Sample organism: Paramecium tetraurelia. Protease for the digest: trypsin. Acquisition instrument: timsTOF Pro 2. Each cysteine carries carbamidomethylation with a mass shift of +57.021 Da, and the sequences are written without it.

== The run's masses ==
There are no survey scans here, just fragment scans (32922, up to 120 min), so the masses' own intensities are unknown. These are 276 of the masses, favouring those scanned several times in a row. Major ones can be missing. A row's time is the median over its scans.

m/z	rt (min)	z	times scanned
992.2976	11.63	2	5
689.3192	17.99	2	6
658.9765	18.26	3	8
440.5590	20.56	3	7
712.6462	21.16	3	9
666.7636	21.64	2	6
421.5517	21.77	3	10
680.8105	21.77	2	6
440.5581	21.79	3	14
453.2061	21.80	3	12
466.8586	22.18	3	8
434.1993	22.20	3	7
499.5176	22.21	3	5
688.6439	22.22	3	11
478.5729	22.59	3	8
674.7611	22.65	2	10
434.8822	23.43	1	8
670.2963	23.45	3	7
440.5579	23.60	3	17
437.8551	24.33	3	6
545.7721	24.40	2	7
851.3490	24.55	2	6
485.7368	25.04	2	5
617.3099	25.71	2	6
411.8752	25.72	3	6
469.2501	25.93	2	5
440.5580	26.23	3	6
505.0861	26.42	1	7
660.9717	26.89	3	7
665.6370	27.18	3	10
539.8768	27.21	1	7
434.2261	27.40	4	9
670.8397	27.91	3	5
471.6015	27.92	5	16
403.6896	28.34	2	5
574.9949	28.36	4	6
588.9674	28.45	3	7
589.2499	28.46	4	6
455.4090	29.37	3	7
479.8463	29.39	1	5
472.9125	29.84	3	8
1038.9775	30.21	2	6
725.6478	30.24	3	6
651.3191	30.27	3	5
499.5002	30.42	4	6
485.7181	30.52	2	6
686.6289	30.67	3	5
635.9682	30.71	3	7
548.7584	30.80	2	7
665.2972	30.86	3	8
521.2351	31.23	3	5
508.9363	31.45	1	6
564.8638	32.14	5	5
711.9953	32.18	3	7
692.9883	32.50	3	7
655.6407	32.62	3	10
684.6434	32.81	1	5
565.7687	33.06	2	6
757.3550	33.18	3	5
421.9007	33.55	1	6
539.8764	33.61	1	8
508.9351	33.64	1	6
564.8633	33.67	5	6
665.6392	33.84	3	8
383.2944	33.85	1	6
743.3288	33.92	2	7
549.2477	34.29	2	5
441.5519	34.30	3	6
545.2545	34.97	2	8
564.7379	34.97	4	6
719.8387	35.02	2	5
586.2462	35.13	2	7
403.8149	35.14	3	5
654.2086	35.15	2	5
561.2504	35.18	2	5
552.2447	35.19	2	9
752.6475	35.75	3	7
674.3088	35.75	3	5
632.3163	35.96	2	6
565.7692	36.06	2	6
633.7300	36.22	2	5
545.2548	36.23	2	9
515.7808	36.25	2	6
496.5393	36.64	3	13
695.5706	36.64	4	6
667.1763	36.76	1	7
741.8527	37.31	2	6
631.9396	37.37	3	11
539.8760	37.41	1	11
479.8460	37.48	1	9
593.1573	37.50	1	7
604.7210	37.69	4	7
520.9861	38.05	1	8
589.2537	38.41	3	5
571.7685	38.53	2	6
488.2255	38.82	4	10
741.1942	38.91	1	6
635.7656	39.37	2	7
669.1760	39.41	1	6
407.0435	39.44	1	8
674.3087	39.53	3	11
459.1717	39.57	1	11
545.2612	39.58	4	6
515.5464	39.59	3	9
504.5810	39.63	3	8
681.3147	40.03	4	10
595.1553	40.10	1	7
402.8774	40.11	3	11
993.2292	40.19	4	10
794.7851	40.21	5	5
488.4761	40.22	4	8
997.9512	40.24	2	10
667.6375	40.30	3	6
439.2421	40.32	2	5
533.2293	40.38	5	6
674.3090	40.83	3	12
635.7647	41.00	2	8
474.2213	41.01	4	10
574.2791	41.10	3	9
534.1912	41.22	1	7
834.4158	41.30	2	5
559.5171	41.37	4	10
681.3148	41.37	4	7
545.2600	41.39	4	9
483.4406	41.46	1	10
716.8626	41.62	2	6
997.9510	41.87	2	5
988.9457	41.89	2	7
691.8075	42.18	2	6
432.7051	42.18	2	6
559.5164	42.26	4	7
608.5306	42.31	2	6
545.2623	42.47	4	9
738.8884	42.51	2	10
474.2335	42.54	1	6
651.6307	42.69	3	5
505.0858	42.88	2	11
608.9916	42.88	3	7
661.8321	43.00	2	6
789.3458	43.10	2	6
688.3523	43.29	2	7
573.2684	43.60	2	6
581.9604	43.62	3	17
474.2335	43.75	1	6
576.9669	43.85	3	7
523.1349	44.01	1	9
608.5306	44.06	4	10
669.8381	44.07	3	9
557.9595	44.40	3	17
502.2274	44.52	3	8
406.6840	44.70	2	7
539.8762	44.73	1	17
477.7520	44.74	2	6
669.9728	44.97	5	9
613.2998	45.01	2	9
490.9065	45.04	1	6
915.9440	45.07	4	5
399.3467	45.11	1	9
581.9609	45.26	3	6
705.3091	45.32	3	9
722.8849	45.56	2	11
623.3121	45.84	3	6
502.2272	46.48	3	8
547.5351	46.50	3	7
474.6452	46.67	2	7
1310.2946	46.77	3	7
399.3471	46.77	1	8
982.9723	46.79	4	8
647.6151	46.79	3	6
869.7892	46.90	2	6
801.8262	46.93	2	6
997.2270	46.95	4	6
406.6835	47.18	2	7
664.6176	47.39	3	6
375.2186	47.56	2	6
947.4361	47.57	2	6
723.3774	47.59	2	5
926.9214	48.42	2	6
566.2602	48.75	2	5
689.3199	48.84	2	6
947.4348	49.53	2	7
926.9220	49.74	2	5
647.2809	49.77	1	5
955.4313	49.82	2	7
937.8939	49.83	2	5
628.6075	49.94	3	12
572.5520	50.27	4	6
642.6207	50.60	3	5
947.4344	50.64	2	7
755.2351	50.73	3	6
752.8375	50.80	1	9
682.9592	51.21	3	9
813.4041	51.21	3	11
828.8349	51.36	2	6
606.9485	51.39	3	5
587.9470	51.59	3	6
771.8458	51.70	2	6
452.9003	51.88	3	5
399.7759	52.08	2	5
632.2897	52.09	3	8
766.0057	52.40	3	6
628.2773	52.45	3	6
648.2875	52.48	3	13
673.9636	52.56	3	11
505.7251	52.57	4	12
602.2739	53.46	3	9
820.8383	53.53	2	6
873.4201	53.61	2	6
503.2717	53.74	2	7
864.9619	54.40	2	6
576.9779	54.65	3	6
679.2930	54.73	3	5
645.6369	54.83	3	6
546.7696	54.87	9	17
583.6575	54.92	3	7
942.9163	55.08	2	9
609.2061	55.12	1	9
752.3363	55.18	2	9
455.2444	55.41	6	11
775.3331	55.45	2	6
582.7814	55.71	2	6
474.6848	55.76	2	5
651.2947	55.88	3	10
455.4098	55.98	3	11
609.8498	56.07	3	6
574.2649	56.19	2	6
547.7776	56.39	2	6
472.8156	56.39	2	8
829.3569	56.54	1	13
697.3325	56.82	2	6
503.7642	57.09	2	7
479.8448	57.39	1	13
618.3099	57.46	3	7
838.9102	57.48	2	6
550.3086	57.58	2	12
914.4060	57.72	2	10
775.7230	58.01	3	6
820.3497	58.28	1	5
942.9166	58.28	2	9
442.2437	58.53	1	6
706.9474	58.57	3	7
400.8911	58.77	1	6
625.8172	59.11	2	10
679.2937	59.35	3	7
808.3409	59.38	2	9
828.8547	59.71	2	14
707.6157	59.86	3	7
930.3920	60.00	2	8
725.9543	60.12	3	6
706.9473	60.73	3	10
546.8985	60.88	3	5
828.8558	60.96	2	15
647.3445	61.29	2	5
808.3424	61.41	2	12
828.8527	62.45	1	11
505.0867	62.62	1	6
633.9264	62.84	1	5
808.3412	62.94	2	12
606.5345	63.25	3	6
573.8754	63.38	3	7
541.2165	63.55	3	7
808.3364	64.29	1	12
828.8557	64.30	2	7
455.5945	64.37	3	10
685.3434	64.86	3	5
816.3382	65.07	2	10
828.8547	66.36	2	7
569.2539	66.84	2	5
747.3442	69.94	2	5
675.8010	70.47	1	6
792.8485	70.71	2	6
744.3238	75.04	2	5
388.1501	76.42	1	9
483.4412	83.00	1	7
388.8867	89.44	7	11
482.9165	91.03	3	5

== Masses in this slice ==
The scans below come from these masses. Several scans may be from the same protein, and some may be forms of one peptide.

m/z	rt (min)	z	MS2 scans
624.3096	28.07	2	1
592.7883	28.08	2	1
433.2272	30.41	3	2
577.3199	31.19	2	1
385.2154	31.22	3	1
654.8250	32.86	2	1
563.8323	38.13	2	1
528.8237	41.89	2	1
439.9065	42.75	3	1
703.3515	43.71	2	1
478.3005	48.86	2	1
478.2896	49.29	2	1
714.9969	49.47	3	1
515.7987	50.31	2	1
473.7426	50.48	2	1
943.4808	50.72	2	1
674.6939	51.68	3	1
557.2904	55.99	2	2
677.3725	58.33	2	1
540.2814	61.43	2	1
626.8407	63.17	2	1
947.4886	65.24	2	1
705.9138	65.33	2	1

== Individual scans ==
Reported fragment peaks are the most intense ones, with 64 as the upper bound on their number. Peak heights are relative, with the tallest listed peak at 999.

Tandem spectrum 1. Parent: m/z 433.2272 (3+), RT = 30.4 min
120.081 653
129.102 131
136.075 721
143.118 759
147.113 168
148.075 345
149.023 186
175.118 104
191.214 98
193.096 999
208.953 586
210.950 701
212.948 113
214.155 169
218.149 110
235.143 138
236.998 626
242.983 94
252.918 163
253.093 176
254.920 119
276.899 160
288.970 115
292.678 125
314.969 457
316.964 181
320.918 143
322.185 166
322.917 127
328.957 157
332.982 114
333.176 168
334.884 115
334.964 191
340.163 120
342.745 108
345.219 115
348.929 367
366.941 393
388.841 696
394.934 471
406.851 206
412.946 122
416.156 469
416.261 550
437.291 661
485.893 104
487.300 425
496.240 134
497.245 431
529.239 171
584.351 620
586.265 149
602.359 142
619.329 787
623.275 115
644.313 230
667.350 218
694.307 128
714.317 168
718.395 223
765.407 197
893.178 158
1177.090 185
Best match: DHYLGQPAAGIR [99%]
Protein: a variant or close relative of Uncharacterized protein (GSPATT00001745001, A0D6N7)
Peak annotations: 175.118 [y1] | 416.261 [y4] | 487.300 [y5] | 584.351 [y6] | 292.678 [y6++] | 253.093 [b2] | 416.156 [b3] | 529.239 [b4] | 586.265 [b5] | 714.317 [b6] | 136.075 [imm. Y]

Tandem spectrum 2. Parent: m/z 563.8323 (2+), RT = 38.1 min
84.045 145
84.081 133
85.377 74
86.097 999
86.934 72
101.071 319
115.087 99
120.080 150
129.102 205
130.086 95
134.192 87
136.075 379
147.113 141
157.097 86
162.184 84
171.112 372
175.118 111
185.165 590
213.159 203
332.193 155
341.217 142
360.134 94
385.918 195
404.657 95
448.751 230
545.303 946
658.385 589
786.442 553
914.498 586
Best match: IVQQIGALER [99%]
Protein: Uncharacterized protein (GSPATT00033880001, A0C0T7)
Peak annotations: 175.118 [y1] | 545.303 [y5] | 658.385 [y6] | 786.442 [y7] | 914.498 [y8] | 213.159 [b2] | 341.217 [b3] | 448.751 [y8-H2O++] | 185.165 [a2] | 171.112 [internal-IG] | 84.045 [imm. E-H2O] | 86.097 [imm. L/I] | 101.071 [imm. Q]

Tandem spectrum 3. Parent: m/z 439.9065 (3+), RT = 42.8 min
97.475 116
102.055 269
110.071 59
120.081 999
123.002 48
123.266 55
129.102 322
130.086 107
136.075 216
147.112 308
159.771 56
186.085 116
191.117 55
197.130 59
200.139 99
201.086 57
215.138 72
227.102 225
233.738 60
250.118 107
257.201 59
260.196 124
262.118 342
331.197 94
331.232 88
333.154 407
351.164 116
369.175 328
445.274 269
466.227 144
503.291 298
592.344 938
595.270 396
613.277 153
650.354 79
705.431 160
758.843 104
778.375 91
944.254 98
Best match: EKEPEIFNAIK [99%]
Protein: phosphoenolpyruvate carboxykinase (ATP) (GSPATT00015873001, A0DD97)
Peak annotations: 147.112 [y1] | 260.196 [y2] | 331.232 [y3] | 445.274 [y4] | 592.344 [y5] | 705.431 [y6] | 613.277 [b5] | 129.102 [y1-H2O] | 130.086 [y1-NH3] | 369.175 [b3-H2O] | 466.227 [b4-H2O] | 595.270 [b5-H2O] | 102.055 [a1] | 186.085 [internal-NA] | 227.102 [internal-EP] | 262.118 [internal-FN] | 333.154 [internal-FNA] | 120.081 [imm. F]

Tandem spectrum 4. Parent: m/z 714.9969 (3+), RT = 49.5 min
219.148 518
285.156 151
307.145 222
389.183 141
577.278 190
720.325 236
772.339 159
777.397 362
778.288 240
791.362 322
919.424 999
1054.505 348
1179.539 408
Best match: NGLTTQDAYPYQAVDQACK [90%]
Protein: cathepsin L (GSPATT00001018001, A0CKI7)
Peak annotations: 307.145 [y2] | 720.325 [y6] | 791.362 [y7] | 919.424 [y8] | 1179.539 [y10] | 285.156 [b3]

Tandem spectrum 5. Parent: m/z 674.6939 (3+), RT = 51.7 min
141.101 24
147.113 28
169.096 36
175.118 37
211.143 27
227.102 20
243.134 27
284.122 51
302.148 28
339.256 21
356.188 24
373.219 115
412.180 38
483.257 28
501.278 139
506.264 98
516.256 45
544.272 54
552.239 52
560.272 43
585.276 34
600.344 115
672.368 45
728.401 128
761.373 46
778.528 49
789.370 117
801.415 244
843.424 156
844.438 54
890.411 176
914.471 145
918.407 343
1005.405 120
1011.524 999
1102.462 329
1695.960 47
Best match: KEPGFLEPLPADQVQPTR [99%]
Protein: DNA/RNA-binding protein Alba-like domain-containing protein (GSPATT00033275001, A0BY05)
Peak annotations: 175.118 [y1] | 373.219 [y3] | 501.278 [y4] | 600.344 [y5] | 728.401 [y6] | 843.424 [y7] | 914.471 [y8] | 1011.524 [y9] | 506.264 [y9++] | 672.368 [b6] | 801.415 [b7] | 356.188 [y3-NH3] | 169.096 [b3-H2O++] | 211.143 [internal-PL] | 227.102 [internal-EP] | 243.134 [internal-LE] | 284.122 [internal-EPG] | 302.148 [internal-PGF] | 412.180 [internal-PADQ] | 544.272 [internal-PGFLE]

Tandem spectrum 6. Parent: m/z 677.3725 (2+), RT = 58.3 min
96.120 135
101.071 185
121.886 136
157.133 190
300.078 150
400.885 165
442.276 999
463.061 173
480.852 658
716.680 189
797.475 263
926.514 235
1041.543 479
Best match: IAQDEELLPLGR [90%]
Protein: Rhodanese domain-containing protein (GSPATT00019550001, A0DS29)
Peak annotations: 442.276 [y4] | 797.475 [y7] | 926.514 [y8] | 1041.543 [y9] | 157.133 [a2] | 101.071 [imm. Q]

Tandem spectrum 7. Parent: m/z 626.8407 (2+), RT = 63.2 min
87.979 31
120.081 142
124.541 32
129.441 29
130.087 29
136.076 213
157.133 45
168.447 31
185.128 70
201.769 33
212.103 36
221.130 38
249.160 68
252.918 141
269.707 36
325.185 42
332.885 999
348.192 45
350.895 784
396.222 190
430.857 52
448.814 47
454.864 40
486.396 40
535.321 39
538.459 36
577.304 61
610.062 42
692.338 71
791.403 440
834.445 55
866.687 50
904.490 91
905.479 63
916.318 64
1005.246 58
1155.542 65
Best match: LAYIVDTFGPR with an M+1 precursor [99%]
Protein: Carboxypeptidase Q (GSPATT00006961001, A0CD83)
Peak annotations: 577.304 [y5] | 692.338 [y6] | 791.403 [y7] | 904.490 [y8] | 185.128 [b2] | 348.192 [b3] | 905.479 [b8-H2O] | 157.133 [a2] | 120.081 [imm. F] | 136.076 [imm. Y]

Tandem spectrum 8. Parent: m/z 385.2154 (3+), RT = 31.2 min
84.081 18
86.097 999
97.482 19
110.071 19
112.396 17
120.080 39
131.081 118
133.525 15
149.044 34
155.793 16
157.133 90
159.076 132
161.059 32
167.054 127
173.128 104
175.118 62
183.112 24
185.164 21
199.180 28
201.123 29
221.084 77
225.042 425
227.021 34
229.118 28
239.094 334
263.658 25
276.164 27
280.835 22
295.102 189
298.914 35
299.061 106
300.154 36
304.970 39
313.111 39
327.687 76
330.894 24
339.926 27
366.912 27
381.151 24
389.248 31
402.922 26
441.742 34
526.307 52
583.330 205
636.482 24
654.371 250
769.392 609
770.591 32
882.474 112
Best match: ISALDAGHLTR [99%]
Protein: Uncharacterized protein (GSPATT00001745001, A0D6N7)
Peak annotations: 175.118 [y1] | 276.164 [y2] | 389.248 [y3] | 526.307 [y4] | 263.658 [y4++] | 583.330 [y5] | 654.371 [y6] | 327.687 [y6++] | 769.392 [y7] | 882.474 [y8] | 441.742 [y8++] | 201.123 [b2] | 183.112 [b2-H2O] | 173.128 [a2] | 131.081 [internal-SA-CO] | 159.076 [internal-SA] | 229.118 [internal-LD] | 300.154 [internal-ALD] | 381.151 [internal-DAGH] | 86.097 [imm. L/I] | 110.071 [imm. H]

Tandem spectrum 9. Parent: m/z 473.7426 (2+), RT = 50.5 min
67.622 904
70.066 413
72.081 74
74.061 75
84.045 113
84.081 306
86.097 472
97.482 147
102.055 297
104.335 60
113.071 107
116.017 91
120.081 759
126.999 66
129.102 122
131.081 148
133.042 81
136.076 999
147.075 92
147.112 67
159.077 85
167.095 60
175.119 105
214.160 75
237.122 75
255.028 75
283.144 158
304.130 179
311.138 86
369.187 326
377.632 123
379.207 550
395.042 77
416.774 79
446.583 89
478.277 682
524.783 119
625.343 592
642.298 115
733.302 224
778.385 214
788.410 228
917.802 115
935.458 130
Best match: GTYFVGFR [98%]
Protein: Thioredoxin domain-containing protein (GSPATT00028555001, A0BG53)
Peak annotations: 175.119 [y1] | 379.207 [y3] | 478.277 [y4] | 625.343 [y5] | 788.410 [y6] | 159.077 [b2] | 304.130 [b3-H2O] | 131.081 [a2] | 283.144 [internal-YF-CO] | 311.138 [internal-YF] | 72.081 [imm. V] | 74.061 [imm. T] | 120.081 [imm. F] | 136.076 [imm. Y]

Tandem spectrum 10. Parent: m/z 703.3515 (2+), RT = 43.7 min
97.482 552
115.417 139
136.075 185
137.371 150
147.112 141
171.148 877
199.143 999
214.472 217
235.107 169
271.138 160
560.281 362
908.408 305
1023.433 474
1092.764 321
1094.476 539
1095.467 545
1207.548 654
Best match: VVIADFNQEAGDK [90%]
Protein: Uncharacterized protein (GSPATT00031585001, A0BS37)
Peak annotations: 147.112 [y1] | 908.408 [y8] | 1023.433 [y9] | 1094.476 [y10] | 1207.548 [y11] | 199.143 [b2] | 171.148 [a2]

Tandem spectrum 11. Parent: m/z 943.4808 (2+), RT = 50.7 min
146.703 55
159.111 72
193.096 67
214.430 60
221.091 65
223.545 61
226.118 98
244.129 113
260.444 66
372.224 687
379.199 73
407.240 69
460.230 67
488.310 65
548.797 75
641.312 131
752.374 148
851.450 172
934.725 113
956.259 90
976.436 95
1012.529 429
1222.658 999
Best match: SVGYQEPLPESEVVPQK [90%]
Protein: DNA/RNA-binding protein Alba-like domain-containing protein (GSPATT00000661001, A0CJI3)
Peak annotations: 372.224 [y3] | 1012.529 [y9] | 1222.658 [y11] | 244.129 [b3] | 226.118 [b3-H2O] | 159.111 [a2] | 193.096 [internal-GY-CO] | 221.091 [internal-GY] | 641.312 [internal-PESEVV]

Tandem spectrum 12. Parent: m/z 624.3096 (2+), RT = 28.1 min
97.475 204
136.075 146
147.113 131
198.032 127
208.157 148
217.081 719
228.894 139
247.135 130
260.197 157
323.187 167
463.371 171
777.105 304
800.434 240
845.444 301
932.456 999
Best match: TDVSNEENVIK [99%]
Protein: Uncharacterized protein (GSPATT00031585001, A0BS37)
Peak annotations: 147.113 [y1] | 260.197 [y2] | 845.444 [y7] | 932.456 [y8] | 217.081 [b2]

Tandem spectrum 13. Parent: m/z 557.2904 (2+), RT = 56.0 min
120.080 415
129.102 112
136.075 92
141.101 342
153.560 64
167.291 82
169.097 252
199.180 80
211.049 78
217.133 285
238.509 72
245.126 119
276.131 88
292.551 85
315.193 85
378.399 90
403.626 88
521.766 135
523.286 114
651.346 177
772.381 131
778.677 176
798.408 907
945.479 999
Best match: APFFQFQTK [99%]
Protein: UBC core domain-containing protein (GSPATT00012058001, A0D0D9)
Peak annotations: 523.286 [y4] | 651.346 [y5] | 798.408 [y6] | 945.479 [y7] | 521.766 [y8++] | 169.097 [b2] | 129.102 [y1-H2O] | 141.101 [a2] | 217.133 [internal-PF-CO] | 245.126 [internal-PF] | 276.131 [internal-FQ] | 120.080 [imm. F]

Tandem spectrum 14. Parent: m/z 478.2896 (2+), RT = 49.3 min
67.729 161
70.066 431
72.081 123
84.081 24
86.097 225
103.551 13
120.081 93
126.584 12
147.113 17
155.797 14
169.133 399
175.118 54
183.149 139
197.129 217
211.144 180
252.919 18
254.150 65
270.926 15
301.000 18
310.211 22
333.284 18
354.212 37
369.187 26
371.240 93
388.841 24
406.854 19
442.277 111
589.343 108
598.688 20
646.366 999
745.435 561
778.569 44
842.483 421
Best match: LPVGFAPVR [99%]
Protein: Uncharacterized protein (GSPATT00035142001, A0C4E5)
Peak annotations: 175.118 [y1] | 371.240 [y3] | 442.277 [y4] | 589.343 [y5] | 646.366 [y6] | 745.435 [y7] | 842.483 [y8] | 211.144 [b2] | 310.211 [b3] | 354.212 [y3-NH3] | 183.149 [a2] | 169.133 [internal-PV-CO] | 197.129 [internal-PV] | 254.150 [internal-PVG] | 70.066 [imm. P] | 72.081 [imm. V] | 86.097 [imm. L/I] | 120.081 [imm. F]

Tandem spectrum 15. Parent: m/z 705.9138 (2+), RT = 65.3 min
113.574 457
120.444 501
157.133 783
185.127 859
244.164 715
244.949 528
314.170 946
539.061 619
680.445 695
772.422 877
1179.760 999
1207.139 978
Best match: AIELLVGTQEIPK [90%]
Protein: DNA/RNA-binding protein Alba-like domain-containing protein (GSPATT00000661001, A0CJI3)
Peak annotations: 244.164 [y2] | 772.422 [y7] | 185.127 [b2] | 314.170 [b3] | 157.133 [a2]

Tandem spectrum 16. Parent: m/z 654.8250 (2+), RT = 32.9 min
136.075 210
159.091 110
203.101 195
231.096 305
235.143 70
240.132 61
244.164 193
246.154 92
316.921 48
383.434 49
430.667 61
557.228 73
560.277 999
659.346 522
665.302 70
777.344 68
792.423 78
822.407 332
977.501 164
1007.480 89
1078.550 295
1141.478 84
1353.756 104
Best match: TETGQSFSNLPK [90%]
Protein: Thioredoxin domain-containing protein (GSPATT00006796001, A0C9M3)
Peak annotations: 244.164 [y2] | 792.423 [y7] | 977.501 [y9] | 1078.550 [y10] | 231.096 [b2] | 203.101 [a2]
Probably mixed in: NAHSATTWSGQYVGGAEAR/3 at m/z 654.97, with 246.154 [y2] | 560.277 [y6] | 659.346 [y7] | 822.407 [y8] | 1007.480 [y10]

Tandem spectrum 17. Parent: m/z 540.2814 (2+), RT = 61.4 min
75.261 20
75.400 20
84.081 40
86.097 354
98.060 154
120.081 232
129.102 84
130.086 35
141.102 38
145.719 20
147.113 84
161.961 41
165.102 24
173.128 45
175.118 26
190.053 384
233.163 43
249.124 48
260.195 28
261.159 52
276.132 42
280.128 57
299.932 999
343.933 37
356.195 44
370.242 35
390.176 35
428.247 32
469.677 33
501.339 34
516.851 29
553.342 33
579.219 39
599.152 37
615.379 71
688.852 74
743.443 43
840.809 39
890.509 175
Best match: [Acetyl]-M[Oxidation]FQNIQLK [99%]
Protein: PAZ and PIWI domain protein (GSPATT00021895001, A0E0B0)
Peak annotations: 147.113 [y1] | 260.195 [y2] | 501.339 [y4] | 615.379 [y5] | 743.443 [y6] | 890.509 [y7] | 190.053 [b1] | 579.219 [b4] | 129.102 [y1-H2O] | 130.086 [y1-NH3] | 370.242 [y3-H2O] | 276.132 [internal-FQ] | 356.195 [internal-QNI] | 390.176 [internal-FQN] | 84.081 [imm. K-NH3] | 86.097 [imm. L/I] | 120.081 [imm. F]

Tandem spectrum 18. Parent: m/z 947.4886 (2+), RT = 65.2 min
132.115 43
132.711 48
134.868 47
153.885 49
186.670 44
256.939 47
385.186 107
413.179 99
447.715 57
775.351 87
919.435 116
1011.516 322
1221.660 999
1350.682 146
Best match: EPGFLEPLPADQVQPTR [60%]; alternatively something unlisted [40%]
Protein: DNA/RNA-binding protein Alba-like domain-containing protein (GSPATT00033275001, A0BY05), if the peptide is right
Peak annotations: 1011.516 [y9] | 1221.660 [y11] | 1350.682 [y12] | 413.179 [b4-H2O]

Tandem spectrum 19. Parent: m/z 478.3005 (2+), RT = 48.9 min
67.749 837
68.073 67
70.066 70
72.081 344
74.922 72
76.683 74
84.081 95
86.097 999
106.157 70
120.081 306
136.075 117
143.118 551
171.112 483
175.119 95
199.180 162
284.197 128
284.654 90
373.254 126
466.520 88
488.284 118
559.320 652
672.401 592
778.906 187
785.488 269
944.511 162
Best match: AVIIADVVR [99%]
Protein: DNA/RNA-binding protein Alba-like domain-containing protein (GSPATT00033275001, A0BY05)
Peak annotations: 175.119 [y1] | 373.254 [y3] | 488.284 [y4] | 559.320 [y5] | 672.401 [y6] | 785.488 [y7] | 171.112 [b2] | 284.197 [b3] | 143.118 [a2] | 72.081 [imm. V] | 86.097 [imm. L/I]

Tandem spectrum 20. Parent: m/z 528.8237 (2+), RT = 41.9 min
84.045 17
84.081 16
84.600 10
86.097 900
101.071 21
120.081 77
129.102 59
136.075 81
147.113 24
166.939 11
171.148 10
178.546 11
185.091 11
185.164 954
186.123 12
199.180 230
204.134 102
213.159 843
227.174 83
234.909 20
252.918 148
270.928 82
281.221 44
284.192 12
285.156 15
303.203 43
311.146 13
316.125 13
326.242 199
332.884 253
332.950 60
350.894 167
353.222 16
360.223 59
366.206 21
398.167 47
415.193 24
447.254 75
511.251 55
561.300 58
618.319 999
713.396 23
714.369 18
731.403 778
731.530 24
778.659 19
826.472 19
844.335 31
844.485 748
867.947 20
Best match: VLLIGNSGVGK [90%]
Peak annotations: 147.113 [y1] | 204.134 [y2] | 303.203 [y3] | 360.223 [y4] | 447.254 [y5] | 561.300 [y6] | 618.319 [y7] | 731.403 [y8] | 366.206 [y8++] | 844.485 [y9] | 213.159 [b2] | 326.242 [b3] | 129.102 [y1-H2O] | 186.123 [y2-H2O] | 713.396 [y8-H2O] | 826.472 [y9-H2O] | 185.164 [a2] | 199.180 [internal-LL-CO] | 227.174 [internal-LL] | 285.156 [internal-IGN] | 316.125 [internal-GNSG] | 84.081 [imm. K-NH3] | 86.097 [imm. L/I]

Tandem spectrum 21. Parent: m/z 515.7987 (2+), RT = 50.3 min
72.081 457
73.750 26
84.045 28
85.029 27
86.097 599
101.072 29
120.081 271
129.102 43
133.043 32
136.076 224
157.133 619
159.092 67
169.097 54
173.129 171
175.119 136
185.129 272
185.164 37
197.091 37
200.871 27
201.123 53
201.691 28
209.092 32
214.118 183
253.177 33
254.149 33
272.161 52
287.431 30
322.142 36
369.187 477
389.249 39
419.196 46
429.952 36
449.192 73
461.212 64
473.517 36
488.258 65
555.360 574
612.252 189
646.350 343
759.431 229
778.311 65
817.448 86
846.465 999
Best match: ALSLEQLTR [95%]
Protein: phosphoenolpyruvate carboxykinase (ATP) (GSPATT00015873001, A0DD97)
Peak annotations: 175.119 [y1] | 389.249 [y3] | 646.350 [y5] | 759.431 [y6] | 846.465 [y7] | 185.129 [b2] | 272.161 [b3] | 254.149 [b3-H2O] | 157.133 [a2] | 173.129 [internal-LS-CO] | 201.123 [internal-LS] | 84.045 [imm. E-H2O] | 86.097 [imm. L/I] | 101.072 [imm. Q]

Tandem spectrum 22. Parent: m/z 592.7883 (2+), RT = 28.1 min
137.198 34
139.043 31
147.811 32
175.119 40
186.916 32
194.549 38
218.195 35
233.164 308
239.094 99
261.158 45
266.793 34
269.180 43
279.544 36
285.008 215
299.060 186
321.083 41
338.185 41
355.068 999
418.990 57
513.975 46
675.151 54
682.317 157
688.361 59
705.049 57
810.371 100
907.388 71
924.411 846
Best match: LFNQSQEYR [99%]
Protein: Uncharacterized protein (GSPATT00033880001, A0C0T7)
Peak annotations: 175.119 [y1] | 338.185 [y2] | 682.317 [y5] | 810.371 [y6] | 924.411 [y7] | 261.158 [b2] | 907.388 [y7-NH3] | 233.164 [a2]

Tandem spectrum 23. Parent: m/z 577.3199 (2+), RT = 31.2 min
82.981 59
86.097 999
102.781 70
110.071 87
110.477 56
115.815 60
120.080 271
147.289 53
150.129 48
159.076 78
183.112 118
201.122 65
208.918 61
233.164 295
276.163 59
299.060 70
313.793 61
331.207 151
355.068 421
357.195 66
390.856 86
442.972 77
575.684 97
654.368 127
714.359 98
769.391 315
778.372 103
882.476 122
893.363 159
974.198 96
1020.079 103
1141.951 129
The same neutral mass as scan 8, in a different charge state and at about the same time. Recurring here: scan 8's b2, y2, y6, y7 and y8.
Best match: ISALDAGHLTR [99%]
Protein: Uncharacterized protein (GSPATT00001745001, A0D6N7)
Peak annotations: 276.163 [y2] | 654.368 [y6] | 769.391 [y7] | 882.476 [y8] | 201.122 [b2] | 183.112 [b2-H2O] | 159.076 [internal-SA] | 86.097 [imm. L/I] | 110.071 [imm. H]

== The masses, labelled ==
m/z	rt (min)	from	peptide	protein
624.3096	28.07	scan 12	TDVSNEENVIK	Uncharacterized protein (A0BS37)
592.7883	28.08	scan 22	LFNQSQEYR	Uncharacterized protein (A0C0T7)
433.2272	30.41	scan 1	DHYLGQPAAGIR	a variant or close relative of Uncharacterized protein (A0D6N7)
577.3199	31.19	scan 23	ISALDAGHLTR	Uncharacterized protein (A0D6N7)
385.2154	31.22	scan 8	ISALDAGHLTR	Uncharacterized protein (A0D6N7)
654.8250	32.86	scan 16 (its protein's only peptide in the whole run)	TETGQSFSNLPK	Thioredoxin domain-containing protein (A0C9M3) (rests on one peptide)
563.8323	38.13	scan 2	IVQQIGALER	Uncharacterized protein (A0C0T7)
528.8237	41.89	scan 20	VLLIGNSGVGK	-
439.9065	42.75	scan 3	EKEPEIFNAIK	phosphoenolpyruvate carboxykinase (ATP) (A0DD97)
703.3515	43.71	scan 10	VVIADFNQEAGDK	Uncharacterized protein (A0BS37)
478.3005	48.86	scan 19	AVIIADVVR	DNA/RNA-binding protein Alba-like domain-containing protein (A0BY05)
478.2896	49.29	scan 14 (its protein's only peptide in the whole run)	LPVGFAPVR	Uncharacterized protein (A0C4E5) (rests on one peptide)
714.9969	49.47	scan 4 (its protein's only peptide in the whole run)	NGLTTQDAYPYQAVDQACK	cathepsin L (A0CKI7) (rests on one peptide)
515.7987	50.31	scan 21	ALSLEQLTR	phosphoenolpyruvate carboxykinase (ATP) (A0DD97)
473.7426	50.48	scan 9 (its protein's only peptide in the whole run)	GTYFVGFR	Thioredoxin domain-containing protein (A0BG53) (rests on one peptide)
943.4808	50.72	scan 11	SVGYQEPLPESEVVPQK	DNA/RNA-binding protein Alba-like domain-containing protein (A0CJI3)
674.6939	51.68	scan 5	KEPGFLEPLPADQVQPTR	DNA/RNA-binding protein Alba-like domain-containing protein (A0BY05)
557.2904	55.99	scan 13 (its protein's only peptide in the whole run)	APFFQFQTK	UBC core domain-containing protein (A0D0D9) (rests on one peptide)
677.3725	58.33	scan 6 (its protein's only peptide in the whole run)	IAQDEELLPLGR	Rhodanese domain-containing protein (A0DS29) (rests on one peptide)
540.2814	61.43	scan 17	[Acetyl]-M[Oxidation]FQNIQLK	PAZ and PIWI domain protein (A0E0B0)
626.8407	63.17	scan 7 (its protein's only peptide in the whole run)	LAYIVDTFGPR with an M+1 precursor	Carboxypeptidase Q (A0CD83) (rests on one peptide)
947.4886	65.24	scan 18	EPGFLEPLPADQVQPTR (uncertain)	DNA/RNA-binding protein Alba-like domain-containing protein (A0BY05), if the peptide is right
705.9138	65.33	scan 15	AIELLVGTQEIPK	DNA/RNA-binding protein Alba-like domain-containing protein (A0CJI3)

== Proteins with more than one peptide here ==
- Scans 1, 8 and 23: 2 peptides of Uncharacterized protein (GSPATT00001745001, A0D6N7) or of its close relatives.
- Scans 2 and 22: 2 peptides of Uncharacterized protein (GSPATT00033880001, A0C0T7). These scans cover residues 192-200 and 236-245 of its 581 residues.
- Scans 3 and 21: 2 peptides of phosphoenolpyruvate carboxykinase (ATP) (GSPATT00015873001, A0DD97). These scans cover residues 15-23 and 303-313 of its 552 residues.
- Scans 5 and 19: 2 peptides of DNA/RNA-binding protein Alba-like domain-containing protein (GSPATT00033275001, A0BY05). These scans cover residues 68-76 and 130-147 of its 321 residues. Scan 18 may belong here too.
- Scans 10 and 12: 2 peptides of Uncharacterized protein (GSPATT00031585001, A0BS37). These scans cover residues 33-45 and 60-70 of its 257 residues.
- Scans 11 and 15: 2 peptides of DNA/RNA-binding protein Alba-like domain-containing protein (GSPATT00000661001, A0CJI3). These scans cover residues 38-50 and 129-145 of its 290 residues.